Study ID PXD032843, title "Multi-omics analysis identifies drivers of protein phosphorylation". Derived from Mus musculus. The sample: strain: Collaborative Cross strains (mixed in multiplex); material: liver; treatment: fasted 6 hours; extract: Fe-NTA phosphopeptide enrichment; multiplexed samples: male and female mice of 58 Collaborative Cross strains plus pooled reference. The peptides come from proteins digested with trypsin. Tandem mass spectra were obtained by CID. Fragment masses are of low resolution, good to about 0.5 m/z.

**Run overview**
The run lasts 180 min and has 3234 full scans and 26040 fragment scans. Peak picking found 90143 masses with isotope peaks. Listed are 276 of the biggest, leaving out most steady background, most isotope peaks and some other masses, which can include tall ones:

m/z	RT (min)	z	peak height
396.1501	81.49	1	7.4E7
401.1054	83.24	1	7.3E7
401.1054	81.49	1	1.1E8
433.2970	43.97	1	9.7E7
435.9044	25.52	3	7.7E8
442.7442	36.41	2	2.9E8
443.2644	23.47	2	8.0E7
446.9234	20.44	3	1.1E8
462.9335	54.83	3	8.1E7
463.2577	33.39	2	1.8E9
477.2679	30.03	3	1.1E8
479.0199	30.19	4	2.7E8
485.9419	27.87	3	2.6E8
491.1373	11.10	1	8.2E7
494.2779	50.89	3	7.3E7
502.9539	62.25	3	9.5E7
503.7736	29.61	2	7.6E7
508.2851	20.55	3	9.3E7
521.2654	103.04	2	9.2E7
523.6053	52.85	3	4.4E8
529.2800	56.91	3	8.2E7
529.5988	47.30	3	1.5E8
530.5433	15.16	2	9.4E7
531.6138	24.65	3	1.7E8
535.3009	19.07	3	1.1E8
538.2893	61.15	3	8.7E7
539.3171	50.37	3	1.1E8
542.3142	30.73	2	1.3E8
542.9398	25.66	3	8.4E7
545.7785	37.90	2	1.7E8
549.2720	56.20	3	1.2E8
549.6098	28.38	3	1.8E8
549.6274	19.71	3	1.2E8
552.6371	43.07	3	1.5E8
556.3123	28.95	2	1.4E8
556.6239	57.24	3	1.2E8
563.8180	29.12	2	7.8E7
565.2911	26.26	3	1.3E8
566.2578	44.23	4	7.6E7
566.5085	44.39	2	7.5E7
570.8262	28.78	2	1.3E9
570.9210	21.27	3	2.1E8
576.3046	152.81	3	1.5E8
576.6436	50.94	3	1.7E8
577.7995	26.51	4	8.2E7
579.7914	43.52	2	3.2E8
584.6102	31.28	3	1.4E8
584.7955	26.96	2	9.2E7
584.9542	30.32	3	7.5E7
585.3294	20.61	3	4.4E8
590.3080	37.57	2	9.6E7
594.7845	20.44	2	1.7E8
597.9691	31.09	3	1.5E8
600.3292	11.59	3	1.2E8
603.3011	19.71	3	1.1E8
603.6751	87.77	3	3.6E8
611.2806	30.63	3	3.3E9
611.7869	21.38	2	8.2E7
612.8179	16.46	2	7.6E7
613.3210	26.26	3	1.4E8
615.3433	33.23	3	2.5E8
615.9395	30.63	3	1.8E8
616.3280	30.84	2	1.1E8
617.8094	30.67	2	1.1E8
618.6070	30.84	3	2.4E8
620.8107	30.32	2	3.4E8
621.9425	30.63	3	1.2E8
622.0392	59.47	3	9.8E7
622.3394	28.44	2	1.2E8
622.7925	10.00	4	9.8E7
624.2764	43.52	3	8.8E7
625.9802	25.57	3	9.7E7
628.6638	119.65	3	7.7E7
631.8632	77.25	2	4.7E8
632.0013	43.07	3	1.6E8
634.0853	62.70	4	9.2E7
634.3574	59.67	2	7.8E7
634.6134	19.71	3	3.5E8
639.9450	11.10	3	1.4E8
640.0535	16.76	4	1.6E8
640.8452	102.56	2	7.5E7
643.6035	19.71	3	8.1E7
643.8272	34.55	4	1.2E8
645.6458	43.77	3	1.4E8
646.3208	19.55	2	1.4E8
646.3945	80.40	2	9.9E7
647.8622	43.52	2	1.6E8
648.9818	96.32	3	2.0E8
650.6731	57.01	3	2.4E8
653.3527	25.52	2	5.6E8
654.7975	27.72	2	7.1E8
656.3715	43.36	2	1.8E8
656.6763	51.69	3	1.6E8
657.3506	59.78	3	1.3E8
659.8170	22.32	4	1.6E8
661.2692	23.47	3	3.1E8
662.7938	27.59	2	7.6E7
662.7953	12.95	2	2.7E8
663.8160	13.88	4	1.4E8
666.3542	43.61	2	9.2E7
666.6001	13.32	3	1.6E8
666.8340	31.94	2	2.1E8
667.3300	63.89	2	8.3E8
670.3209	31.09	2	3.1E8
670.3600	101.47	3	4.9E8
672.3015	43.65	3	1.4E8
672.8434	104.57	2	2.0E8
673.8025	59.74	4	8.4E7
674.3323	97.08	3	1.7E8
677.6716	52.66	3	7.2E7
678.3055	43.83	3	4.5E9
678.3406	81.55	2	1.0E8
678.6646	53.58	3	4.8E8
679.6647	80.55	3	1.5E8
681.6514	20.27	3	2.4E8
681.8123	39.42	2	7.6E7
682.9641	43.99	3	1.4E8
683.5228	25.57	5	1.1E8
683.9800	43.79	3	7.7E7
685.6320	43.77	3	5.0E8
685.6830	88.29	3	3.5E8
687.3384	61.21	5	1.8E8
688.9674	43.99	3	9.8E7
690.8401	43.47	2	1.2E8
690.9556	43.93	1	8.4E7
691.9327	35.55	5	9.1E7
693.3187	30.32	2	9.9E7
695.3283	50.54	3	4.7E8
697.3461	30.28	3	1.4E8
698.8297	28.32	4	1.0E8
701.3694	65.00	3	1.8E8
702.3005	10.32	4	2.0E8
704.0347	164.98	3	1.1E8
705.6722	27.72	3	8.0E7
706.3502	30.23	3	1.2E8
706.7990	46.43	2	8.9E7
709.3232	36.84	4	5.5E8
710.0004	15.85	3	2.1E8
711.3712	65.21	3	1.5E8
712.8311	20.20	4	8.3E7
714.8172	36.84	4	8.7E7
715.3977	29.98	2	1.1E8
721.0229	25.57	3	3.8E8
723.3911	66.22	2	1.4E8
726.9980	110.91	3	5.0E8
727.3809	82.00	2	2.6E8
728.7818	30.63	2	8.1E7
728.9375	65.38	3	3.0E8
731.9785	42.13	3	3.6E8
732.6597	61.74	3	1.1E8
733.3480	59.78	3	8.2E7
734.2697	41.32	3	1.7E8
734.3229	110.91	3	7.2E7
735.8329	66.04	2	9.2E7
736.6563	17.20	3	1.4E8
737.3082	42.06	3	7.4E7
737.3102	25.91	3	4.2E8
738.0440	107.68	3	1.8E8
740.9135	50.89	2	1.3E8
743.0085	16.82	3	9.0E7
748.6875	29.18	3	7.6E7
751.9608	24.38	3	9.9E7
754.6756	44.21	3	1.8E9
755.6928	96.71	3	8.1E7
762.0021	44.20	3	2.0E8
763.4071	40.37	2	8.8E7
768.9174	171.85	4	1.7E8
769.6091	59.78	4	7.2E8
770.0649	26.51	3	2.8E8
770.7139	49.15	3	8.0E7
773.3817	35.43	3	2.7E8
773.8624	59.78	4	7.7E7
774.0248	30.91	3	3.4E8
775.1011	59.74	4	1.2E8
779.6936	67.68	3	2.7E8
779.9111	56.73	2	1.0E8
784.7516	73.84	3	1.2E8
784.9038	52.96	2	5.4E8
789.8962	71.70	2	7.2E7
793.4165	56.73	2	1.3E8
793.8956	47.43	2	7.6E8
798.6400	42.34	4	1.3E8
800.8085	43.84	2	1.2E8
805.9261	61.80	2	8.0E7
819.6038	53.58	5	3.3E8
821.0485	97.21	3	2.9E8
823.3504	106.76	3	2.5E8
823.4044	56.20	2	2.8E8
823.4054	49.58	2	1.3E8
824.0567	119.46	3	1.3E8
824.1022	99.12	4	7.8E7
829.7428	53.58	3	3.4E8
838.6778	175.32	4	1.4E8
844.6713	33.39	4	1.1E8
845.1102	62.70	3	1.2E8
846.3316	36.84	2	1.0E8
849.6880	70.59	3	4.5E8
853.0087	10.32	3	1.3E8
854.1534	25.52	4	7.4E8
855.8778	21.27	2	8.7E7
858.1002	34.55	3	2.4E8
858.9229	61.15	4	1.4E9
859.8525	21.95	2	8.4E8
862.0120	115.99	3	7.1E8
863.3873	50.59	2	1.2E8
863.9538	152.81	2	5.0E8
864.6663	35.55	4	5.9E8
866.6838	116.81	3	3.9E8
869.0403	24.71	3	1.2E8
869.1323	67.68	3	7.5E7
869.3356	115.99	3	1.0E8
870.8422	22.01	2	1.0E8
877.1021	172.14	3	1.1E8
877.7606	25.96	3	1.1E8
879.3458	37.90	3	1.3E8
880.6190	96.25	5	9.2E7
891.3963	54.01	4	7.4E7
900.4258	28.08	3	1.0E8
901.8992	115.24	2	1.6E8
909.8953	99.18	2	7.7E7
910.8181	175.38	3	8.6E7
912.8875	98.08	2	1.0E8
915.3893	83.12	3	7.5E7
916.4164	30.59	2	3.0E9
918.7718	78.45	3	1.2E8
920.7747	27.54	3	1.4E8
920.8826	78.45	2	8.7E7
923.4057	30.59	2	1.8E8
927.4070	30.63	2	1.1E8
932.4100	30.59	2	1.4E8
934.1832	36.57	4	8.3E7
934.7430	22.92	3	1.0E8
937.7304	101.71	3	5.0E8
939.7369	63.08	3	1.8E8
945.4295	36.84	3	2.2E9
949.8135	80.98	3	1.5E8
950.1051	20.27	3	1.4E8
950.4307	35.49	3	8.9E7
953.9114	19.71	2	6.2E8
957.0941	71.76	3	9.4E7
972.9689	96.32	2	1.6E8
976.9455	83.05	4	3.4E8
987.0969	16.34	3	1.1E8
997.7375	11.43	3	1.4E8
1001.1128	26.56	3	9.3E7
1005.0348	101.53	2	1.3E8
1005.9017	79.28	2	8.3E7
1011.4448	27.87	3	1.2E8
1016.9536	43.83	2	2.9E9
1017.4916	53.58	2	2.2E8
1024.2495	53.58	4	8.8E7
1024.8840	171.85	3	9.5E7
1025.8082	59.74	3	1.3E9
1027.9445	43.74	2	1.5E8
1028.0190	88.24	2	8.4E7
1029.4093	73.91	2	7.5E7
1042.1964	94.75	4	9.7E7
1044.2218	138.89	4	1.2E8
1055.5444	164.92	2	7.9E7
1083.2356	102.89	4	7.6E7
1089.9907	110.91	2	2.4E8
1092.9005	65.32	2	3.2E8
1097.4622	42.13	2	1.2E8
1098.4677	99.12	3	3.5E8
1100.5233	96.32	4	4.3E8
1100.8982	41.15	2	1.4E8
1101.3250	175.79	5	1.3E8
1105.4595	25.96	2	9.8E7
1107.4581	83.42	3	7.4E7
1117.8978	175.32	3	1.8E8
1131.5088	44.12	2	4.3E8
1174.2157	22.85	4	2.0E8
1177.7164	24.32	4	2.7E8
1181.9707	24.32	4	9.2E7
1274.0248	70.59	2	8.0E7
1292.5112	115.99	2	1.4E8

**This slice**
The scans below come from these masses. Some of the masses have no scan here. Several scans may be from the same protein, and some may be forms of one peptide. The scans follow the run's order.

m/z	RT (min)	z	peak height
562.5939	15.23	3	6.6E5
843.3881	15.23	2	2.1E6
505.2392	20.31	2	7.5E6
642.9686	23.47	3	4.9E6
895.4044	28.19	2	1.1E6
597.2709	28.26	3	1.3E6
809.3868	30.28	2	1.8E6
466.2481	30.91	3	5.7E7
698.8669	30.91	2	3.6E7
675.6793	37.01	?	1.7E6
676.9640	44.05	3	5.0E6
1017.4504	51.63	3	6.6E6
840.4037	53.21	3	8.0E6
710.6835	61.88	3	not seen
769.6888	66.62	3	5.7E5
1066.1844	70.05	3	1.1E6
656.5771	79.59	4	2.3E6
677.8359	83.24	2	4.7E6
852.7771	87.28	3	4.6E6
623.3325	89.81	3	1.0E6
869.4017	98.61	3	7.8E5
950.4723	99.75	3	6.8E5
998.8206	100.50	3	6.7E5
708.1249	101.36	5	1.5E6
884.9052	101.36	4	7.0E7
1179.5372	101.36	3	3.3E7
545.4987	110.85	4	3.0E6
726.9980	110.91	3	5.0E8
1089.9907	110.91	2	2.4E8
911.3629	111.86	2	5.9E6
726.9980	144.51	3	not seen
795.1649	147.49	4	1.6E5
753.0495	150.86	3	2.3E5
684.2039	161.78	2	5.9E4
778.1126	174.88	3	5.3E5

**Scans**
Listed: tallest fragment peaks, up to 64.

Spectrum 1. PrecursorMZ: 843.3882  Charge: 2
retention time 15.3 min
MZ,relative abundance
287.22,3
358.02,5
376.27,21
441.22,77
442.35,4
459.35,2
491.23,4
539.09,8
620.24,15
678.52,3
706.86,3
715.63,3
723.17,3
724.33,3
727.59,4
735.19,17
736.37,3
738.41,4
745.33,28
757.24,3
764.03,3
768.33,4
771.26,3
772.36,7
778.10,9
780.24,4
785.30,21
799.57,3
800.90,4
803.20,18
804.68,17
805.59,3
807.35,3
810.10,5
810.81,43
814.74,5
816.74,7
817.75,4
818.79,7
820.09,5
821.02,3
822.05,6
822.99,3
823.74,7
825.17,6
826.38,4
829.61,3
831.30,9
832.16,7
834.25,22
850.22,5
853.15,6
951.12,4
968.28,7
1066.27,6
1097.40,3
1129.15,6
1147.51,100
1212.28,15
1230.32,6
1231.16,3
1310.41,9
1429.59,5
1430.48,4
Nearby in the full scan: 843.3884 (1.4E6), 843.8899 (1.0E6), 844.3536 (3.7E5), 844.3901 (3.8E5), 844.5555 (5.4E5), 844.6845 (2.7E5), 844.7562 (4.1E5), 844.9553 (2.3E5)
Candidates: {"[TMT6plex]-GAT[Phospho]PAEDDEDK[TMT6plex]": "firm"}
Peak annotations:
1147.51 → y8+
441.22 → b3-H3PO4+
834.25 → precursor-H2O++
376.27 → y1+
735.19 → y4+
1212.28 → b10-H3PO4+
620.24 → y3+
1310.41 → b10+
539.09 → b3+
968.28 → b8-H3PO4+
853.15 → b7-H3PO4+
1066.27 → b8+
850.22 → y5+
491.23 → y2+
738.41 → b6-H3PO4+
442.35 → b3-H3PO4+ isotope
736.37 → y4+ isotope
287.22 → b1+
1097.40 → b9-H3PO4+

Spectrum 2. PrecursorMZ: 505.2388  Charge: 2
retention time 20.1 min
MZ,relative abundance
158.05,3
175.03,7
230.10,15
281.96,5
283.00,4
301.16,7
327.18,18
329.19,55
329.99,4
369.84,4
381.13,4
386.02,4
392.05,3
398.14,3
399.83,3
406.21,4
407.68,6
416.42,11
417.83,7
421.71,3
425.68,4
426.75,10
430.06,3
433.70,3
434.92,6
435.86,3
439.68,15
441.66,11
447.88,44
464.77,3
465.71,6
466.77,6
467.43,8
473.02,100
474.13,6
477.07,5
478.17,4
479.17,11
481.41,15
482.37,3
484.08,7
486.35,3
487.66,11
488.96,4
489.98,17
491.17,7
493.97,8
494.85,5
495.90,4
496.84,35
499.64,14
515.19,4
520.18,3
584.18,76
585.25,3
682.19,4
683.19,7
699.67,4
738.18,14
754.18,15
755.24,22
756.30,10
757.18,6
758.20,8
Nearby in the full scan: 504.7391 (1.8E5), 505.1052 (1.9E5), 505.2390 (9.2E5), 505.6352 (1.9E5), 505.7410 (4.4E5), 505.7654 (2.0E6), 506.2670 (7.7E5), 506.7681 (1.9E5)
Candidates: unidentified

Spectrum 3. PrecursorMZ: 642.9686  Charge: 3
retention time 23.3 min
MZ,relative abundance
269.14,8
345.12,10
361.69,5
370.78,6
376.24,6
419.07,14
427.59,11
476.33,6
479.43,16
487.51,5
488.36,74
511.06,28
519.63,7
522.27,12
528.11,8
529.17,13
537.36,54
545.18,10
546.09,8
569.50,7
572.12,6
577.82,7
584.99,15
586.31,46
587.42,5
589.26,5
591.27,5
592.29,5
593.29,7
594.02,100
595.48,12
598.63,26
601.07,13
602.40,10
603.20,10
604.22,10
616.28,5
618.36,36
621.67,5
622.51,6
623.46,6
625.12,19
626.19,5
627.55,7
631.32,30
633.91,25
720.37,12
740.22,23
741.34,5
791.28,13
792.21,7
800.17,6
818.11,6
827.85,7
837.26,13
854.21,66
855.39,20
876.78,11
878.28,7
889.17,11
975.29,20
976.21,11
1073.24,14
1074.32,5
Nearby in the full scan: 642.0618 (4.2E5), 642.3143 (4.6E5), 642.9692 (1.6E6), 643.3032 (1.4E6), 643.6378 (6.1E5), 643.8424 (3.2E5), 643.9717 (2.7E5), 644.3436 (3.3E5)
Candidates: {"[TMT6plex]-DPSGPGNPSAES[Phospho]PLHR": "good"}
Peak annotations:
594.02 → y10++
488.36 → y9-H3PO4++ or y8++
854.21 → b7+
537.36 → y9++
586.31 → b4+
511.06 → b3-H2O+ or b9-H2O++
740.22 → b6+
855.39 → b7+ isotope
975.29 → y9-H3PO4+
1073.24 → y9+
791.28 → y7-H3PO4+
529.17 → b3+
837.26 → b7-NH3+
720.37 → y6-H3PO4+
522.27 → y4+
889.17 → y7+
876.78 → b15++
345.12 → b1+
545.18 → y10-H3PO4++
528.11 → y9-H2O++ or y15+++
827.85 → b15-H3PO4++
878.28 → y8-H3PO4+
519.63 → b9++
792.21 → y7-H3PO4+ isotope
818.11 → y6+
476.33 → b8++
587.42 → b4+ isotope
1074.32 → y9+ isotope
741.34 → b6+ isotope
591.27 → y5-H3PO4+

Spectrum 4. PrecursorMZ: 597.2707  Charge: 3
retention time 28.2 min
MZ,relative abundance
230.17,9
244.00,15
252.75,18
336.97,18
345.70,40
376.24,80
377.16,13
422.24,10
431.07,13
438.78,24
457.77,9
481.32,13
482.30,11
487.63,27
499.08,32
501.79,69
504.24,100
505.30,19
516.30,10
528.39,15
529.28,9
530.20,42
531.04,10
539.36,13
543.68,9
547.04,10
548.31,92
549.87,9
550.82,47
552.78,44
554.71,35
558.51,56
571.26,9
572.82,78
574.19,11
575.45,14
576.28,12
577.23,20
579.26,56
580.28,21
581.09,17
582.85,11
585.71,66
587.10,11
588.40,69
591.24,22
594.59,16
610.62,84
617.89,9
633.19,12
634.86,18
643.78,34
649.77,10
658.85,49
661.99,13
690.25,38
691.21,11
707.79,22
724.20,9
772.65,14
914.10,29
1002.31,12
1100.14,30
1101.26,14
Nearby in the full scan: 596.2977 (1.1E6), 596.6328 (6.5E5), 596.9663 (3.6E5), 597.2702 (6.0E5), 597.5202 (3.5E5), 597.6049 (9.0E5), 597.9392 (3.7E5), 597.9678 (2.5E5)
Candidates: {"[TMT6plex]-NWS[Phospho]GC[Carbamidomethyl]GEGEQK[TMT6plex]": "firm"}
Peak annotations:
504.24 → y2+
376.24 → y1+
501.79 → b7-H3PO4++
579.26 → b8++
658.85 → b10-H3PO4++
550.82 → b7++
530.20 → b2+
345.70 → y4++
690.25 → y4+
643.78 → b9++
1100.14 → b7+
914.10 → b5+
438.78 → y6++
591.24 → precursor-H2O+++
707.79 → b10++
505.30 → y2+ isotope
252.75 → y2++
634.86 → b9-H2O++
594.59 → b9-H3PO4++
1101.26 → b7+ isotope
377.16 → y1+ isotope
1002.31 → b7-H3PO4+
633.19 → y3+
691.21 → y4+ isotope
547.04 → y8++
531.04 → b2+ isotope
457.77 → b5++
724.20 → y10++

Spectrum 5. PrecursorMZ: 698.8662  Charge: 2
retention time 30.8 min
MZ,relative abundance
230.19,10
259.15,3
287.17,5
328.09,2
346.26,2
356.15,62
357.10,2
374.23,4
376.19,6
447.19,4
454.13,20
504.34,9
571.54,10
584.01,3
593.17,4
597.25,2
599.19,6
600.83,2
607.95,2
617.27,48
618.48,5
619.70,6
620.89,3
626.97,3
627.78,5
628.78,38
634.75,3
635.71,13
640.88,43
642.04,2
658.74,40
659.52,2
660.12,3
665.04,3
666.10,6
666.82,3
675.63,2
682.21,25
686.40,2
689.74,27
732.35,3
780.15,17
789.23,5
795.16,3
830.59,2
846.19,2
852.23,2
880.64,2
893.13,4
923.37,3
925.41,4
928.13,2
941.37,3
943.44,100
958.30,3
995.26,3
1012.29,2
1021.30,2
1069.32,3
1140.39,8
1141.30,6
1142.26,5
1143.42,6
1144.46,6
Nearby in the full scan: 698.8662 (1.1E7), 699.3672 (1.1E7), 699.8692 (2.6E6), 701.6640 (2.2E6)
Candidates: {"[TMT6plex]-GS[Phospho]PGGDLGAK[TMT6plex]": "firm"}
Peak annotations:
943.44 → y8+
356.15 → b2-H3PO4+
617.27 → y4+
689.74 → precursor-H2O++
682.21 → b6-H3PO4+
454.13 → b2+
780.15 → b6+
504.34 → y3+
376.19 → y1+
287.17 → b1+
925.41 → y8-H2O+
447.19 → y2+
732.35 → y5+
923.37 → b9-H3PO4+
259.15 → a1+
1021.30 → b9+
357.10 → b2-H3PO4+ isotope
852.23 → b8-H3PO4+

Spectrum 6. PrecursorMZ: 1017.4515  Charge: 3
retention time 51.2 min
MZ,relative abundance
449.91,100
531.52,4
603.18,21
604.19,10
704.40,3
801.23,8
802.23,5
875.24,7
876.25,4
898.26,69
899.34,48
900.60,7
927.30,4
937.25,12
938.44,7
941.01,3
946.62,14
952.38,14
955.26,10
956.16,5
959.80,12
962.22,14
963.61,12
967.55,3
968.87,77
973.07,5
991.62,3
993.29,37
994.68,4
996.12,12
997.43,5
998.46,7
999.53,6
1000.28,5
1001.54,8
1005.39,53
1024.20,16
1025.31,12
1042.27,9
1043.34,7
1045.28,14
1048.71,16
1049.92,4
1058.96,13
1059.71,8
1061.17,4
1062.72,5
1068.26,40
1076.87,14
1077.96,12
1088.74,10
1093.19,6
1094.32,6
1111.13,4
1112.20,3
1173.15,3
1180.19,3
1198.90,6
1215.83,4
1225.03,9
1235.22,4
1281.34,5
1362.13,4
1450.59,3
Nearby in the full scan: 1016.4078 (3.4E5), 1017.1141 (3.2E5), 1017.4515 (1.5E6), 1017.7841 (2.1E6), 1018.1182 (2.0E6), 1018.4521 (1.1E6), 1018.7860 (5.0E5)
Candidates: {"[TMT6plex]-SS[Phospho]PSSSLSPGSGGTDSDSSYPPTPTTER": "tentative", "[TMT6plex]-SSPSS[Phospho]SLSPGSGGTDSDSSYPPTPTTER": "speculative", "[TMT6plex]-SSPS[Phospho]SSLSPGSGGTDSDSSYPPTPTTER": "speculative", "[TMT6plex]-S[Phospho]SPSSSLSPGSGGTDSDSSYPPTPTTER": "speculative"}
Peak annotations for the leading candidate:
449.91 → y8++
898.26 → y8+
1005.39 → y20++
899.34 → y8+ isotope
603.18 → y5+
1048.71 → y21++
1024.20 → b8-H2O+
952.38 → b18++
946.62 → b19-H3PO4++
1076.87 → b20++ or b21-H3PO4++
1025.31 → b8-H2O+ isotope
937.25 → b7-H2O+
604.19 → y5+ isotope
955.26 → b7+
1042.27 → b8+
801.23 → y7+
938.44 → b7-H2O+ isotope
956.16 → b7+ isotope
802.23 → y7+ isotope
704.40 → y6+

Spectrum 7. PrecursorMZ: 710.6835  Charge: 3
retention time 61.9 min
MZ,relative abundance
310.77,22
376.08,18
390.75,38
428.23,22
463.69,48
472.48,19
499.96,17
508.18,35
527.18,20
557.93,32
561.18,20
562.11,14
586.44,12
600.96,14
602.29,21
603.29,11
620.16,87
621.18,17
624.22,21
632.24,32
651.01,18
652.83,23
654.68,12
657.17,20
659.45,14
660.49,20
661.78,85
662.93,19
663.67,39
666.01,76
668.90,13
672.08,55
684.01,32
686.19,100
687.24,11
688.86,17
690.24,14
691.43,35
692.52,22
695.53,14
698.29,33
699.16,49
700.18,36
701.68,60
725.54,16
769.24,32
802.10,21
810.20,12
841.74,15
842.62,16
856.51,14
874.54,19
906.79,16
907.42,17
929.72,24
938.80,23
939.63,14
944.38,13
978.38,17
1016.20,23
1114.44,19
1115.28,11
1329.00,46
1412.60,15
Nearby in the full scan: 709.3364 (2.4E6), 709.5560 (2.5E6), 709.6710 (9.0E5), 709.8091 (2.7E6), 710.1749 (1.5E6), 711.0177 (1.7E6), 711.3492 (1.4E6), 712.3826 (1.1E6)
Candidates: {"[TMT6plex]-LSMPQSAAVNTT[Phospho]PPHNR": "fair", "[TMT6plex]-LSMPQSAAVNT[Phospho]TPPHNR": "speculative"}
Peak annotations for the leading candidate:
620.16 → y5+
508.18 → b8++
557.93 → b9++
929.72 → b16-H3PO4++
310.77 → y5++
802.10 → y15-H3PO4++
602.29 → y5-H2O+
561.18 → b3+
1114.44 → b9+
978.38 → b16++
621.18 → y5+ isotope
856.51 → b6-NH3+
944.38 → b7+
1115.28 → b9+ isotope

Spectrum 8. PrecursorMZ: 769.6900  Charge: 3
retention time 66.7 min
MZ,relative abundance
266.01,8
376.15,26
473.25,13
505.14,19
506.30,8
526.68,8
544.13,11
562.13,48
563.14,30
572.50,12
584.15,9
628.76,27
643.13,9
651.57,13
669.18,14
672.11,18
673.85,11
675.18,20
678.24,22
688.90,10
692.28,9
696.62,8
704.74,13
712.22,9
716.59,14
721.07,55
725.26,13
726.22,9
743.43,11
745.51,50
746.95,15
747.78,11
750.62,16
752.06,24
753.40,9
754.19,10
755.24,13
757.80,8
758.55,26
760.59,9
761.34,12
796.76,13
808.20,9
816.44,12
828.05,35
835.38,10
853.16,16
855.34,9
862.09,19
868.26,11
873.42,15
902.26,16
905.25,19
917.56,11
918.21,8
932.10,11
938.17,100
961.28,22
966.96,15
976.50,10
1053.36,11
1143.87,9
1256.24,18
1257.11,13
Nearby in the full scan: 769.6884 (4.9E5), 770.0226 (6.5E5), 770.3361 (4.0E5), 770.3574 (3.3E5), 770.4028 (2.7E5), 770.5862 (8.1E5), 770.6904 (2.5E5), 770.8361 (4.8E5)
Candidates: {"[TMT6plex]-ATGS[Phospho]GSDEEISEC[Carbamidomethyl]LGEK[TMT6plex]": "tentative", "[TMT6plex]-ATGSGS[Phospho]DEEISEC[Carbamidomethyl]LGEK[TMT6plex]": "speculative", "[TMT6plex]-AT[Phospho]GSGSDEEISEC[Carbamidomethyl]LGEK[TMT6plex]": "speculative"}
Peak annotations for the leading candidate:
562.13 → y3+
628.76 → b10++
376.15 → y1+
752.06 → b6-H2O+
675.18 → y4+
505.14 → y2+
1256.24 → b10+
672.11 → b11++ or b6-H3PO4+
873.42 → b14++
1257.11 → b10+ isotope
544.13 → y3-H2O+
917.56 → b16-H3PO4++
835.38 → y5+
506.30 → y2+ isotope

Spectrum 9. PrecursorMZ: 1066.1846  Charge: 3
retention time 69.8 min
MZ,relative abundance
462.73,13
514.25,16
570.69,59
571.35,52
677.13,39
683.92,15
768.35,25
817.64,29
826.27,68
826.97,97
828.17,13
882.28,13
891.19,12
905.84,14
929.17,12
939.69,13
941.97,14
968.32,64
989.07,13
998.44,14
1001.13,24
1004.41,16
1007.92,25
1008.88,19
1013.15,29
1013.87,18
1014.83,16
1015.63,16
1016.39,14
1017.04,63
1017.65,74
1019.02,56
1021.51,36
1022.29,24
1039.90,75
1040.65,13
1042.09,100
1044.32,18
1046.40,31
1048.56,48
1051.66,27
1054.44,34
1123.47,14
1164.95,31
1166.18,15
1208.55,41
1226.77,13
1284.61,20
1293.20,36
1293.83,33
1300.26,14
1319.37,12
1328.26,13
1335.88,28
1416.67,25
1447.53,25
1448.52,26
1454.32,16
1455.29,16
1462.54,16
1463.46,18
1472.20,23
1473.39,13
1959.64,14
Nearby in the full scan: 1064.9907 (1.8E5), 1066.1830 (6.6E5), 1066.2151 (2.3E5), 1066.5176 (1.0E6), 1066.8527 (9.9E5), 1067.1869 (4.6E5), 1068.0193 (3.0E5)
Candidates: {"[TMT6plex]-TNS[Phospho]GISSASGGSTEPTTPDSERPAQALLR": "tentative", "[TMT6plex]-T[Phospho]NSGISSASGGSTEPTTPDSERPAQALLR": "speculative", "[TMT6plex]-TNSGIS[Phospho]SASGGSTEPTTPDSERPAQALLR": "speculative"}
Peak annotations for the leading candidate:
1042.09 → y20++
826.27 → y15++
570.69 → y10++
571.35 → b4-H3PO4+
1208.55 → y24++
677.13 → y12++
1293.20 → y26++
1164.95 → y23++
817.64 → y15-H2O++
768.35 → y7+
1416.67 → b13+
1013.87 → y19++
514.25 → b3-H3PO4+ or b8++
941.97 → y17++
462.73 → y8++
891.19 → y16++

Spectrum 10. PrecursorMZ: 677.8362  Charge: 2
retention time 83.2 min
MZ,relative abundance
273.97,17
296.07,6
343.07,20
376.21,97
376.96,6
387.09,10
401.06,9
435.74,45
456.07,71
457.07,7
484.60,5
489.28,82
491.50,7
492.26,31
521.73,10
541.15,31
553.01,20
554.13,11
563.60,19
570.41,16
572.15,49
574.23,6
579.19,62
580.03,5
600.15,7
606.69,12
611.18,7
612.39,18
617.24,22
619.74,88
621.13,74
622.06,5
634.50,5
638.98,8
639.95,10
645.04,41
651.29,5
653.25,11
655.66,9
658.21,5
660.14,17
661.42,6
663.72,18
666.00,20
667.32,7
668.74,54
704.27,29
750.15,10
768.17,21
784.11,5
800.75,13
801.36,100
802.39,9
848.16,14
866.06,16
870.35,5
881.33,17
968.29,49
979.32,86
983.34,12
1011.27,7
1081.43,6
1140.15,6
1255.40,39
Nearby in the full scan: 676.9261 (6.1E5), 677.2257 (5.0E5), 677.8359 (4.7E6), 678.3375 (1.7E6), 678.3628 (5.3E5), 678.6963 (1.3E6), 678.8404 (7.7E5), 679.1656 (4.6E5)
Candidates: {"[Acetyl]-AC[Carbamidomethyl]LS[Phospho]PSQLK[TMT6plex]": "firm"}
Peak annotations:
801.36 → y5+
376.21 → y1+
979.32 → b8+
489.28 → y2+
621.13 → y8++
456.07 → b4-H3PO4+
668.74 → precursor-H2O++
572.15 → y8-H3PO4++
968.29 → y6+
435.74 → y6-H3PO4++
541.15 → y7++
492.26 → y7-H3PO4++
704.27 → y4+
617.24 → y3+
768.17 → b7-H3PO4+
553.01 → b5-H3PO4+
612.39 → y8-H2O++
273.97 → b2+
881.33 → b8-H3PO4+
866.06 → b7+
848.16 → b7-H2O+
983.34 → y7-H3PO4+
387.09 → b3+
401.06 → y5++
802.39 → y5+ isotope
600.15 → y3-NH3+
457.07 → b4-H3PO4+ isotope
1081.43 → y7+
484.60 → y6++
870.35 → y6-H3PO4+
651.29 → b5+

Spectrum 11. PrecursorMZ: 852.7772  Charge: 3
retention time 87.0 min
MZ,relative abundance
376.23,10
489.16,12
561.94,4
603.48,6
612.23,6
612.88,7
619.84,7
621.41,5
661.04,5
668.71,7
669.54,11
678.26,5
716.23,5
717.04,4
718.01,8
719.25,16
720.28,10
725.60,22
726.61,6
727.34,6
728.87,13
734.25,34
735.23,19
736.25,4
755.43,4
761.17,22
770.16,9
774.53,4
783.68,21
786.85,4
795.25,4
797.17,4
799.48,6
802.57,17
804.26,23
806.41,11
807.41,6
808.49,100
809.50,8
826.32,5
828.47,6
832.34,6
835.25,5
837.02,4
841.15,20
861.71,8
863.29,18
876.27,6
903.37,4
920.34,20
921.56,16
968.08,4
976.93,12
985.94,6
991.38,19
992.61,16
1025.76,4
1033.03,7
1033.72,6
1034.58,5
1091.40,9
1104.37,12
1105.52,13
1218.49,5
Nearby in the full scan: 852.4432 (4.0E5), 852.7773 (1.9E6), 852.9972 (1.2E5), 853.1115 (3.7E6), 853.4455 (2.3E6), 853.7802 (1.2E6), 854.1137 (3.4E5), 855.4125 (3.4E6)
Candidates: {"[TMT6plex]-GPPPSS[Phospho]PGDHTLLANSTELK[TMT6plex]": "fair", "[TMT6plex]-GPPPS[Phospho]SPGDHTLLANSTELK[TMT6plex]": "speculative"}
Peak annotations for the leading candidate:
734.25 → b6-H3PO4+ or b13-H3PO4++
804.26 → a6+
783.68 → b13++
920.34 → y6+
991.38 → y7+
863.29 → y14++
719.25 → y4+
728.87 → y11++
489.16 → y2+
1104.37 → y8+
806.41 → y5+
376.23 → y1+
1091.40 → b19++
619.84 → b10++
807.41 → y5+ isotope
832.34 → b6+
621.41 → b11-H3PO4++
903.37 → y6-NH3+

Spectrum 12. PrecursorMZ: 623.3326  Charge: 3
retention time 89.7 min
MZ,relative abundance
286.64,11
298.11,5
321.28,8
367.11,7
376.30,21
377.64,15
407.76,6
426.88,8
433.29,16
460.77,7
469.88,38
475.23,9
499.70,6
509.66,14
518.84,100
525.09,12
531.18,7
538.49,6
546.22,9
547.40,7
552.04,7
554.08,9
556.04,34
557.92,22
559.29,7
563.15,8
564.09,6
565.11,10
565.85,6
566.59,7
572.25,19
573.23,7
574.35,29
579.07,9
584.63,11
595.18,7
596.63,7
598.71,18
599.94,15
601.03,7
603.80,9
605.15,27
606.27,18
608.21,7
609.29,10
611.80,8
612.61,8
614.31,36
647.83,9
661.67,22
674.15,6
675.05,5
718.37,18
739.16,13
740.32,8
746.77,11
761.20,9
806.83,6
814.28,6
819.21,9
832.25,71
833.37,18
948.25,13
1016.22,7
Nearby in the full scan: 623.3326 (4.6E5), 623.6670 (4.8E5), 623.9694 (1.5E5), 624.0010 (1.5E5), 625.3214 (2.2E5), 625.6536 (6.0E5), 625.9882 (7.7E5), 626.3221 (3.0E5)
Candidates: {"[TMT6plex]-DSLESAPSLS[Phospho]PVK[TMT6plex]": "good"}
Peak annotations:
518.84 → y7++
832.25 → b6+
469.88 → y7-H3PO4++ or y6++
556.04 → b9-H2O++
376.30 → y1+
572.25 → y3+
833.37 → b6+ isotope
739.16 → y4+
286.64 → y3++
746.77 → b12++
565.11 → b9++
761.20 → b5+
554.08 → y8++
475.23 → y2+
740.32 → y4+ isotope
321.28 → y4-H3PO4++
573.23 → y3+ isotope
1016.22 → b8+
814.28 → b6-H2O+
407.76 → b6-H2O++
499.70 → b8-H2O++
674.15 → b4+

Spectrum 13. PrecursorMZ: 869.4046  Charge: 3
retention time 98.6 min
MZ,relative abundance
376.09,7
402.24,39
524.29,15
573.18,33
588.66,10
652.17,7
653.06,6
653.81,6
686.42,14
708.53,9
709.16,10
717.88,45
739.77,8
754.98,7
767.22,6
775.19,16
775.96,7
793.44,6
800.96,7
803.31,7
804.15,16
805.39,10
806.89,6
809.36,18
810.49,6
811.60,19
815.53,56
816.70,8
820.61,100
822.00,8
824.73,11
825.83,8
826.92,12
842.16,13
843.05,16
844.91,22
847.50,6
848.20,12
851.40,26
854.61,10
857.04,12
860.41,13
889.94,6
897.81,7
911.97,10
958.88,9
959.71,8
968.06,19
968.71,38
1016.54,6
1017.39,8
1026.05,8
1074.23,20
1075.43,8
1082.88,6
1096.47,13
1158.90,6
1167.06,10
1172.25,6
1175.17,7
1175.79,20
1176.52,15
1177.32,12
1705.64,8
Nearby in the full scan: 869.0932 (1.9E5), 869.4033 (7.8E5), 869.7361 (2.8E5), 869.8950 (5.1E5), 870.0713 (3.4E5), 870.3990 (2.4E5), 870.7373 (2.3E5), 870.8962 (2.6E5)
Candidates: {"[TMT6plex]-DIDLFGS[Phospho]DEEEEDK[TMT6plex]EAAR": "firm"}
Peak annotations:
815.53 → b5-H2O+
717.88 → y10++
402.24 → y5++
968.71 → y15-H3PO4++
573.18 → b3+ or y12+++
844.91 → b12++
775.19 → y11++
1176.52 → y8+
524.29 → y7++
686.42 → b4+
1096.47 → b15-H3PO4++
1177.32 → y8+ isotope
588.66 → y8++
911.97 → y14-H3PO4++
1017.39 → y15++
1705.64 → b13-H3PO4+
816.70 → b5-H2O+ isotope
1026.05 → y16-H3PO4++
803.31 → y5+
653.81 → y9++

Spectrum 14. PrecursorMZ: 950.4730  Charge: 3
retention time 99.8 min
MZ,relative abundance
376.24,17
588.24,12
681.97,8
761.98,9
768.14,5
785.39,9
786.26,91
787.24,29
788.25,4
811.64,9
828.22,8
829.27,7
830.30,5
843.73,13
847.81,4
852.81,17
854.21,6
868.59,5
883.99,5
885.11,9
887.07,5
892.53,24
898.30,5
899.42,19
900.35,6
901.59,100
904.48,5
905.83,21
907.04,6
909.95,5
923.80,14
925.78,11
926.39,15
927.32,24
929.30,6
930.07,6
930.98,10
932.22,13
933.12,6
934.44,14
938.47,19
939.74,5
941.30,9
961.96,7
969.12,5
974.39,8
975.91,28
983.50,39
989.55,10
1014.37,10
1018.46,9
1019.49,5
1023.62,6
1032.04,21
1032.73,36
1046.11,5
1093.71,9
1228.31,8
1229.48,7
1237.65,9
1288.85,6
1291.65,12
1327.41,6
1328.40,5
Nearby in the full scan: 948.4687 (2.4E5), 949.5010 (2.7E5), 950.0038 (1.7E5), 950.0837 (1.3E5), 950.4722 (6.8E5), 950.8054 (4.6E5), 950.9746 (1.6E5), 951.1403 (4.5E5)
Candidates: {"[TMT6plex]-STS[Phospho]SSLC[Carbamidomethyl]PVVC[Carbamidomethyl]PTAGHIPTPDK[TMT6plex]": "speculative", "[TMT6plex]-STSS[Phospho]SLC[Carbamidomethyl]PVVC[Carbamidomethyl]PTAGHIPTPDK[TMT6plex]": "speculative", "[TMT6plex]-STSSS[Phospho]LC[Carbamidomethyl]PVVC[Carbamidomethyl]PTAGHIPTPDK[TMT6plex]": "speculative", "[TMT6plex]-S[Phospho]TSSSLC[Carbamidomethyl]PVVC[Carbamidomethyl]PTAGHIPTPDK[TMT6plex]": "speculative"}
Peak annotations for the leading candidate:
786.26 → y5+
983.50 → b17-H3PO4++
1032.73 → b17++
787.24 → y5+ isotope
975.91 → b16++
927.32 → b16-H3PO4++
899.42 → y6+
376.24 → y1+
934.44 → b7-H3PO4+
843.73 → b13++
588.24 → y3+
1014.37 → b7-H2O+
989.55 → y16++
1018.46 → y7-H2O+
1093.71 → y8+
1237.65 → b21++
811.64 → y13++ or y20+++
761.98 → y12++
1228.31 → b9+
681.97 → y11++
1327.41 → b10+
854.21 → b6-H2O+
900.35 → y6+ isotope
1328.40 → b10+ isotope
898.30 → b15-H2O++
1046.11 → y17++

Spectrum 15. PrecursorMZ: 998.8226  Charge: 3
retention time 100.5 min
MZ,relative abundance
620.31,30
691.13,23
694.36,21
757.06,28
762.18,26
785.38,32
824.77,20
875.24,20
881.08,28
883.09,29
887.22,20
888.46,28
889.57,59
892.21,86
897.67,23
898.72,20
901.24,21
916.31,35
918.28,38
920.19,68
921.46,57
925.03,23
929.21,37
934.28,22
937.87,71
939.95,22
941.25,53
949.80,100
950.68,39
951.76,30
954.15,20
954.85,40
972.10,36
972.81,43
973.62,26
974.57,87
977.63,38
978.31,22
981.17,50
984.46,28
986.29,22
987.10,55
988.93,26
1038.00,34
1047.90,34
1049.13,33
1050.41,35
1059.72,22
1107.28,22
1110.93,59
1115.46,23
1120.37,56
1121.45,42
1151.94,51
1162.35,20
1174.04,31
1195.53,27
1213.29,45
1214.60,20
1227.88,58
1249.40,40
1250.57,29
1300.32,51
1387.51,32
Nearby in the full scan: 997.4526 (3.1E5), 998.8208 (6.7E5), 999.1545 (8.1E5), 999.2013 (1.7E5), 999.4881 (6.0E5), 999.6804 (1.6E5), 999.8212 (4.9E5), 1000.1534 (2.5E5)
Candidates: {"[TMT6plex]-SYNT[Phospho]PLLNPVAEHEAEGTAASGTSIR": "fair", "[TMT6plex]-S[Phospho]YNTPLLNPVAEHEAEGTAASGTSIR": "speculative"}
Peak annotations for the leading candidate:
892.21 → y18++
937.87 → b14++
920.19 → y10+
1110.93 → y22++
1120.37 → y12+
1121.45 → y12+ isotope
1249.40 → y13+
1038.00 → b16++
620.31 → y6+
1250.57 → y13+ isotope
757.06 → b4-H2O+
762.18 → y8+
988.93 → b16-H3PO4++
691.13 → y7+
939.95 → y19-H2O++

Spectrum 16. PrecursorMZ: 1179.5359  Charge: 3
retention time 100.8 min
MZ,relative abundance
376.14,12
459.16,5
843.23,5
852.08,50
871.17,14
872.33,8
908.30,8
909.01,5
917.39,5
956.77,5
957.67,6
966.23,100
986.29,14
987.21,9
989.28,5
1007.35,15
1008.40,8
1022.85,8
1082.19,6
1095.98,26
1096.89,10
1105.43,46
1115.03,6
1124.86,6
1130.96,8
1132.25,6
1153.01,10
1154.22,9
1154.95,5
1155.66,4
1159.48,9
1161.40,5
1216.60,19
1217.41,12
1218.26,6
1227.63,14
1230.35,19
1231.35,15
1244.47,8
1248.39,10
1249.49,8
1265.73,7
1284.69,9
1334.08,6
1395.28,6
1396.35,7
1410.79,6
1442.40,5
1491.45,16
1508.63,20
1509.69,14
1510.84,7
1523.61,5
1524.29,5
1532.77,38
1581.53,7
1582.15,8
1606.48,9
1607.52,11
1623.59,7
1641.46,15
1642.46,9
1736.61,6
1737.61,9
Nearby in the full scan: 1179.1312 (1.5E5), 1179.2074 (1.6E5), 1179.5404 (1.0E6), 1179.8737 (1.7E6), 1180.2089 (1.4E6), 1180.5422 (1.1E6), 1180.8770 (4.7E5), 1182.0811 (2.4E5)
Candidates: {"[TMT6plex]-GATPAEDDEDK[TMT6plex]DIDLFGS[Phospho]DEEEEDK[TMT6plex]": "firm"}
Peak annotations:
966.23 → b14++ or y14-H2O++
852.08 → b12++
1105.43 → y15-H3PO4++
1095.98 → b16++
1508.63 → y11-H3PO4+
1216.60 → b19-H3PO4++
1230.35 → b10+
1491.45 → y21++
1007.35 → y6+
1231.35 → b10+ isotope
1509.69 → y11-H3PO4+ isotope
871.17 → b7+
986.29 → b8+
376.14 → y1+
1607.52 → y11+ isotope
1248.39 → y9-H3PO4+
1284.69 → y18-H3PO4++
1606.48 → y11+
1159.48 → b18-H3PO4++
987.21 → b8+ isotope
872.33 → b7+ isotope
1008.40 → y6+ isotope
1022.85 → b15++
1249.49 → y9-H3PO4+ isotope
908.30 → b13++
1623.59 → y12-H3PO4+
1124.86 → b17++
1736.61 → y13-H3PO4+
1523.61 → b23++
989.28 → y6-H2O+
459.16 → b3+
956.77 → b14-H2O++

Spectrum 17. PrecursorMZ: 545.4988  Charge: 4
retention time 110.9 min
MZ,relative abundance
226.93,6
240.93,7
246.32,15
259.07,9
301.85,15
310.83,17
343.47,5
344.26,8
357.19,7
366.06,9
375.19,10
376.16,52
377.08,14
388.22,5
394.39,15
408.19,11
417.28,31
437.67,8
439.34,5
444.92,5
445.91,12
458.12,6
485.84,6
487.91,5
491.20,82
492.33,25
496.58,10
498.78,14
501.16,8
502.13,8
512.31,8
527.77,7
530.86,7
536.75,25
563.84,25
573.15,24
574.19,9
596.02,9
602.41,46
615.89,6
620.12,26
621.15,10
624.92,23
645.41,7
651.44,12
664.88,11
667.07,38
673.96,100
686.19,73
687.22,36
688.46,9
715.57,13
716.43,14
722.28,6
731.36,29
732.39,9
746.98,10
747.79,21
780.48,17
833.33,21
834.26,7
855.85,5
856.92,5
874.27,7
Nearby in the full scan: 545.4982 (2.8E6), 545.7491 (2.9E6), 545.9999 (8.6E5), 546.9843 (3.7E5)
Against scan 13, this peptide measures about 427.23 Da lighter. Recurring here: that scan's b4+. Shifted by that mass, divided by the ion's charge: that scan's y5+ to 376.16 (y1+ here), y8++ to 375.19 (y4++ here).
Candidates: {"[TMT6plex]-DIDLFGS[Phospho]DEEEEDK[TMT6plex]": "firm"}
Peak annotations:
673.96 → y9++
491.20 → y2+
686.19 → b4+
376.16 → y1+
602.41 → b9-H3PO4++
667.07 → b10-H3PO4++
687.22 → b4+ isotope
417.28 → b5++
731.36 → b11-H3PO4++
620.12 → y3+
492.33 → y2+ isotope
573.15 → b3+
833.33 → b5+
780.48 → b11++
377.08 → y1+ isotope
651.44 → b9++
375.19 → y4++
621.15 → y3+ isotope
574.19 → b3+ isotope
834.26 → b5+ isotope
458.12 → b2+

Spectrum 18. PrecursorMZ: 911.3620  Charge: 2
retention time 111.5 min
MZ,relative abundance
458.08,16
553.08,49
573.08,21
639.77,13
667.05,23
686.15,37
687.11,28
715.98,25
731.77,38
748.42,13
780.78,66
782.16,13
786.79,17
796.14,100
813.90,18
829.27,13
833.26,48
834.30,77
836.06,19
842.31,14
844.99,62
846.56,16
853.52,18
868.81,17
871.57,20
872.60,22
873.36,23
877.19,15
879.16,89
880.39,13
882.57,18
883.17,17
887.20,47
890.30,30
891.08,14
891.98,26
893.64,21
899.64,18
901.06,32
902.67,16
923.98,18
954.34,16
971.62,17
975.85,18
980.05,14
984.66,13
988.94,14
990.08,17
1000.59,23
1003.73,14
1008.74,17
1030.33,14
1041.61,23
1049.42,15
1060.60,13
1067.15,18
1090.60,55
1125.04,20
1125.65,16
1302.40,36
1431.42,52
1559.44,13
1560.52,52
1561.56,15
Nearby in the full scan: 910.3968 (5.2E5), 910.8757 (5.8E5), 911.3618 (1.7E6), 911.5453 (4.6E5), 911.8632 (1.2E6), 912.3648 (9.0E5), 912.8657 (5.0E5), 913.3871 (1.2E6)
Relative to scan 17, this peptide measures about 357.26 Da lighter. The peaks in common include that scan's b2+, b3+, b4+ and b5+.
Candidates: {"[TMT6plex]-DIDLFGS[Phospho]DEEEED": "fair"}
Peak annotations:
834.30 → y7-H3PO4+
833.26 → b5+
686.15 → b4+
890.30 → b6+
573.08 → b3+
458.08 → b2+
988.94 → y8+
1559.44 → b11+

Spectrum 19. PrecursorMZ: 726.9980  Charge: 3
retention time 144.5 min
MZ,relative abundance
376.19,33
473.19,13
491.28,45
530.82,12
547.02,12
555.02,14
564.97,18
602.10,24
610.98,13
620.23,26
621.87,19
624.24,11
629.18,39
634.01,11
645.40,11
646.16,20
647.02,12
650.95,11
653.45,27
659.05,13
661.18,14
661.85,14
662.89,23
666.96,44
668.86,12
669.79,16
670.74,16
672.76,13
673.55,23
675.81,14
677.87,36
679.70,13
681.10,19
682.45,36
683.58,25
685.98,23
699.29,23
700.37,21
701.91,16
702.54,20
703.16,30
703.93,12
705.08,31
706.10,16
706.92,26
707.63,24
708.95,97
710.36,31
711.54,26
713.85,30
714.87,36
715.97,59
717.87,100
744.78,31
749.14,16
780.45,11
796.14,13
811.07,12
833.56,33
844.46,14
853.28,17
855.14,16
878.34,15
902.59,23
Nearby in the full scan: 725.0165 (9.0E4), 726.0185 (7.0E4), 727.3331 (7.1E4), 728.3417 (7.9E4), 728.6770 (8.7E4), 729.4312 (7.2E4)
Same neutral mass as scan 17, in a different charge state, but 34 min later. The peaks in common include scan 17's b5+, b11++, y1+, y2+ and y3+.
Candidates: {"[TMT6plex]-DIDLFGS[Phospho]DEEEEDK[TMT6plex]": "good"}
Peak annotations:
715.97 → b10++
491.28 → y2+
666.96 → b10-H3PO4++
833.56 → b5+
376.19 → y1+
620.23 → y3+
902.59 → b13++
878.34 → y5+
780.45 → b11++
645.40 → y8++

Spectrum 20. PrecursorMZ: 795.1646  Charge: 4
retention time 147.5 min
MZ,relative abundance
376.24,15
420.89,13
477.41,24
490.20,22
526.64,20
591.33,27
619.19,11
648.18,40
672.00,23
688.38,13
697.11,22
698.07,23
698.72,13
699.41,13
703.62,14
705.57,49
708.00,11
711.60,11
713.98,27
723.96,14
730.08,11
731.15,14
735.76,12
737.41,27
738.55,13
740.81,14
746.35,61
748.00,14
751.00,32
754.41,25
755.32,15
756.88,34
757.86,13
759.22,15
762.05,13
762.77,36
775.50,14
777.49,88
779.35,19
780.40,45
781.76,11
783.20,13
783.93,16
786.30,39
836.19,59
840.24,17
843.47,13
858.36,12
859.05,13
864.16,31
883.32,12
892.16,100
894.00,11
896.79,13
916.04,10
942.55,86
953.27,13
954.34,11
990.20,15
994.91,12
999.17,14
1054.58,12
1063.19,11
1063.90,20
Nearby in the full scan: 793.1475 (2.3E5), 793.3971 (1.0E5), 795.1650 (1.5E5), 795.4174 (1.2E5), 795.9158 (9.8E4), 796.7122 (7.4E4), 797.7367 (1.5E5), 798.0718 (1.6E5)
Candidates: {"[TMT6plex]-EAAGPGGALVELTPTPGGLALVSPY[Phospho]HTHR": "fair", "[TMT6plex]-EAAGPGGALVELTPTPGGLALVS[Phospho]PYHTHR": "speculative"}
Peak annotations for the leading candidate:
892.16 → y16++
942.55 → y17++
780.40 → y21+++
999.17 → y18++
843.47 → y15++

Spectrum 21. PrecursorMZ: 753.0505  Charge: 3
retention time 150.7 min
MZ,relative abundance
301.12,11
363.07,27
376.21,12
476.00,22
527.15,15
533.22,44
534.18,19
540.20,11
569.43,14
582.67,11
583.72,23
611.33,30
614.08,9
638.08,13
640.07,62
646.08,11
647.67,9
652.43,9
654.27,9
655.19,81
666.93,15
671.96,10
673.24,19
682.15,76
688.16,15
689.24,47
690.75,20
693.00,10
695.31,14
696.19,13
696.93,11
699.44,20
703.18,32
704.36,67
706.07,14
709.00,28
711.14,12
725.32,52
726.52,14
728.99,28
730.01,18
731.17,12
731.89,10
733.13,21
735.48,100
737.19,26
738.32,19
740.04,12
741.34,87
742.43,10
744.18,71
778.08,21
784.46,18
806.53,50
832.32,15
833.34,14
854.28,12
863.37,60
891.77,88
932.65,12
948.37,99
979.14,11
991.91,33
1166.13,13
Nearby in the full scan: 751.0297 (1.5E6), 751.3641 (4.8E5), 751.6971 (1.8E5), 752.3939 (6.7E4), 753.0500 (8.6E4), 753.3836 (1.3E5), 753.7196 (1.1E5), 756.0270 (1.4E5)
Candidates: {"[TMT6plex]-TTT[Phospho]PPDSGVLFEGLGISTR": "tentative", "[TMT6plex]-TTTPPDS[Phospho]GVLFEGLGISTR": "speculative", "[TMT6plex]-TT[Phospho]TPPDSGVLFEGLGISTR": "speculative"}
Peak annotations for the leading candidate:
948.37 → b16++
891.77 → b15++
704.36 → b11-H2O++
640.07 → b10++
863.37 → b14++
806.53 → b13++
533.22 → y5+
991.91 → b17++
703.18 → y7+
728.99 → b12-H3PO4++
363.07 → y3+
476.00 → y4+
778.08 → b12++
832.32 → y8+
646.08 → y6+

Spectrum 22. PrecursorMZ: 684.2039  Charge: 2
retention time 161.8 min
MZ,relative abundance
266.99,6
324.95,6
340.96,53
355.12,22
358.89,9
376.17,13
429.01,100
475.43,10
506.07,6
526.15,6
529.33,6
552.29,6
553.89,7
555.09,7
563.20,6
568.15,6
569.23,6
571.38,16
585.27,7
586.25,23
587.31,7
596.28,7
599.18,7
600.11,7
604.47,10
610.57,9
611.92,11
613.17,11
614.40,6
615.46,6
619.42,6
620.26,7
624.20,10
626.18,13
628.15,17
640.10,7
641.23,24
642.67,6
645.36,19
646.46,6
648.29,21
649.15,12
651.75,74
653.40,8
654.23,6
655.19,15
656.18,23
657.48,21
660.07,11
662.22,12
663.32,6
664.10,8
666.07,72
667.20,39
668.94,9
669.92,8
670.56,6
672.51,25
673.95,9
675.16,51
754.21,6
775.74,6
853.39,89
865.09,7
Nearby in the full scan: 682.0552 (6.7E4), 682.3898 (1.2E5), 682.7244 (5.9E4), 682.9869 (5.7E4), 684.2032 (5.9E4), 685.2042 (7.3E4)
Candidates: unidentified

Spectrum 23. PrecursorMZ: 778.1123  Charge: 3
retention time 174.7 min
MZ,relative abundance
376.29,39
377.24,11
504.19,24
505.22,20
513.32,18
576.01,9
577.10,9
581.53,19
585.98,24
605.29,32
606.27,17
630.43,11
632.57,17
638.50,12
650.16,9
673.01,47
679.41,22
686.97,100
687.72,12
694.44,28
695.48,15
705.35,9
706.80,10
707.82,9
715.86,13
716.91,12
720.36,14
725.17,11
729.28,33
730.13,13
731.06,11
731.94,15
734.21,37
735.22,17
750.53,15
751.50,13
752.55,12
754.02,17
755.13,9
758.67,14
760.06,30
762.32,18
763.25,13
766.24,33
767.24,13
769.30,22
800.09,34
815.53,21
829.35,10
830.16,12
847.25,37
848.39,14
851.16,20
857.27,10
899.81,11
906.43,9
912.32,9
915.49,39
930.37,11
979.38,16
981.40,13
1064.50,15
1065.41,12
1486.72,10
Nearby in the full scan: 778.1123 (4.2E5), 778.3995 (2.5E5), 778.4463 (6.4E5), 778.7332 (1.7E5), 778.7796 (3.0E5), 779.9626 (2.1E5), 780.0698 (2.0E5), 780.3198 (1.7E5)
Candidates: {"[TMT6plex]-GLLPEELT[Phospho]PLILETQK[TMT6plex]": "firm"}
Peak annotations:
686.97 → b10++
376.29 → y1+
915.49 → b14++
847.25 → y5+
734.21 → y4+
800.09 → b12++
605.29 → y3+
694.44 → b11-H3PO4++
585.98 → y8++
504.19 → y2+
815.53 → b13-H3PO4++
581.53 → b9-H3PO4++ or b8++
513.32 → b3+
735.22 → y4+ isotope
606.27 → y3+ isotope
979.38 → b15++
1064.50 → b8-H3PO4+
848.39 → y5+ isotope
981.40 → b7+
1065.41 → b8-H3PO4+ isotope
630.43 → b9++
377.24 → y1+ isotope
829.35 → y5-H2O+

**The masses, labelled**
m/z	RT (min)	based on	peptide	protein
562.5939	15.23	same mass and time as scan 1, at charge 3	[TMT6plex]-GAT[Phospho]PAEDDEDK[TMT6plex]	Eef1d
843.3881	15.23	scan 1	[TMT6plex]-GAT[Phospho]PAEDDEDK[TMT6plex]	Eef1d
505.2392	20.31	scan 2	unknown	-
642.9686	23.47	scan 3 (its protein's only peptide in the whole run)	[TMT6plex]-DPSGPGNPSAES[Phospho]PLHR	Foxa1 (rests on one peptide)
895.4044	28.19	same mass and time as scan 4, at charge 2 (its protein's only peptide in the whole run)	[TMT6plex]-NWS[Phospho]GC[Carbamidomethyl]GEGEQK[TMT6plex]	Smg6 (rests on one peptide)
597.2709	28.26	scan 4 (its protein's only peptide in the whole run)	[TMT6plex]-NWS[Phospho]GC[Carbamidomethyl]GEGEQK[TMT6plex]	Smg6 (rests on one peptide)
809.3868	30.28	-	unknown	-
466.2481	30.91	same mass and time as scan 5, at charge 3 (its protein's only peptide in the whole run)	[TMT6plex]-GS[Phospho]PGGDLGAK[TMT6plex]	Nmt2 (rests on one peptide)
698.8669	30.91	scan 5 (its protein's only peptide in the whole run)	[TMT6plex]-GS[Phospho]PGGDLGAK[TMT6plex]	Nmt2 (rests on one peptide)
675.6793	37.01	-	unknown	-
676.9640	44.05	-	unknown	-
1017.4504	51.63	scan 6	[TMT6plex]-SS[Phospho]PSSSLSPGSGGTDSDSSYPPTPTTER (only a guess)	Clmn, if the peptide is right
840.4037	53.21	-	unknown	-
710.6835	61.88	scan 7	[TMT6plex]-LSMPQSAAVNTT[Phospho]PPHNR (site uncertain)	Ralgapb
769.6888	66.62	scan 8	[TMT6plex]-ATGS[Phospho]GSDEEISEC[Carbamidomethyl]LGEK[TMT6plex] (site uncertain)	Cep350
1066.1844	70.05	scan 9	[TMT6plex]-TNS[Phospho]GISSASGGSTEPTTPDSERPAQALLR (site uncertain)	Ralgapb
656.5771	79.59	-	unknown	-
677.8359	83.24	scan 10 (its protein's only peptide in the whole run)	[Acetyl]-AC[Carbamidomethyl]LS[Phospho]PSQLK[TMT6plex]	Phyhd1 (rests on one peptide)
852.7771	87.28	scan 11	[TMT6plex]-GPPPSS[Phospho]PGDHTLLANSTELK[TMT6plex] (site uncertain)	Clmn
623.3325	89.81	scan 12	[TMT6plex]-DSLESAPSLS[Phospho]PVK[TMT6plex]	Cep350
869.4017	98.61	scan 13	[TMT6plex]-DIDLFGS[Phospho]DEEEEDK[TMT6plex]EAAR	Eef1d
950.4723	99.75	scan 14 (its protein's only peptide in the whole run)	[TMT6plex]-STS[Phospho]SSLC[Carbamidomethyl]PVVC[Carbamidomethyl]PTAGHIPTPDK[TMT6plex] (site uncertain)	Rab3il1 (rests on one peptide)
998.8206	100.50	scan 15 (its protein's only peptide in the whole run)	[TMT6plex]-SYNT[Phospho]PLLNPVAEHEAEGTAASGTSIR (site uncertain)	Prr5 (rests on one peptide)
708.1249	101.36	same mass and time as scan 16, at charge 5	[TMT6plex]-GATPAEDDEDK[TMT6plex]DIDLFGS[Phospho]DEEEEDK[TMT6plex]	Eef1d
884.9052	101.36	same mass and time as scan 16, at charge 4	[TMT6plex]-GATPAEDDEDK[TMT6plex]DIDLFGS[Phospho]DEEEEDK[TMT6plex]	Eef1d
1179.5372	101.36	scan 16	[TMT6plex]-GATPAEDDEDK[TMT6plex]DIDLFGS[Phospho]DEEEEDK[TMT6plex]	Eef1d
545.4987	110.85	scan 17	[TMT6plex]-DIDLFGS[Phospho]DEEEEDK[TMT6plex]	Eef1d
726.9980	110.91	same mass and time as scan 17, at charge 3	[TMT6plex]-DIDLFGS[Phospho]DEEEEDK[TMT6plex]	Eef1d
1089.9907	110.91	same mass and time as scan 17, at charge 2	[TMT6plex]-DIDLFGS[Phospho]DEEEEDK[TMT6plex]	Eef1d
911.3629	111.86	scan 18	[TMT6plex]-DIDLFGS[Phospho]DEEEED (uncertain)	Eef1d, if the peptide is right
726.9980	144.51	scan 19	[TMT6plex]-DIDLFGS[Phospho]DEEEEDK[TMT6plex]	Eef1d
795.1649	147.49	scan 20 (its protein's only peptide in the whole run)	[TMT6plex]-EAAGPGGALVELTPTPGGLALVSPY[Phospho]HTHR (site uncertain)	Uncharacterized protein C1orf50 homolog (Q5EBG8) (rests on one peptide)
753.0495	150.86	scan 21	[TMT6plex]-TTT[Phospho]PPDSGVLFEGLGISTR (only a guess)	Topors, if the peptide is right
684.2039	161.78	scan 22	unknown	-
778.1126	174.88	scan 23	[TMT6plex]-GLLPEELT[Phospho]PLILETQK[TMT6plex]	Etfa

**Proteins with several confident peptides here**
- Scans 1, 13, 16, 17 and 19: 4 peptides of Elongation factor 1-delta (Eef1d, P57776). These scans cover residues 145-173 of its 281 residues. Scan 18 may belong here too.
- Scans 7 and 9: 2 peptides of Ral GTPase-activating protein subunit beta (Ralgapb, Q8BQZ4). These scans cover residues 368-384 and 708-736 of its 1484 residues.
- Scans 8 and 12: 2 peptides of Centrosome-associated protein 350 (Cep350, E9Q309). These scans cover residues 2212-2224 and 2416-2432 of its 3095 residues.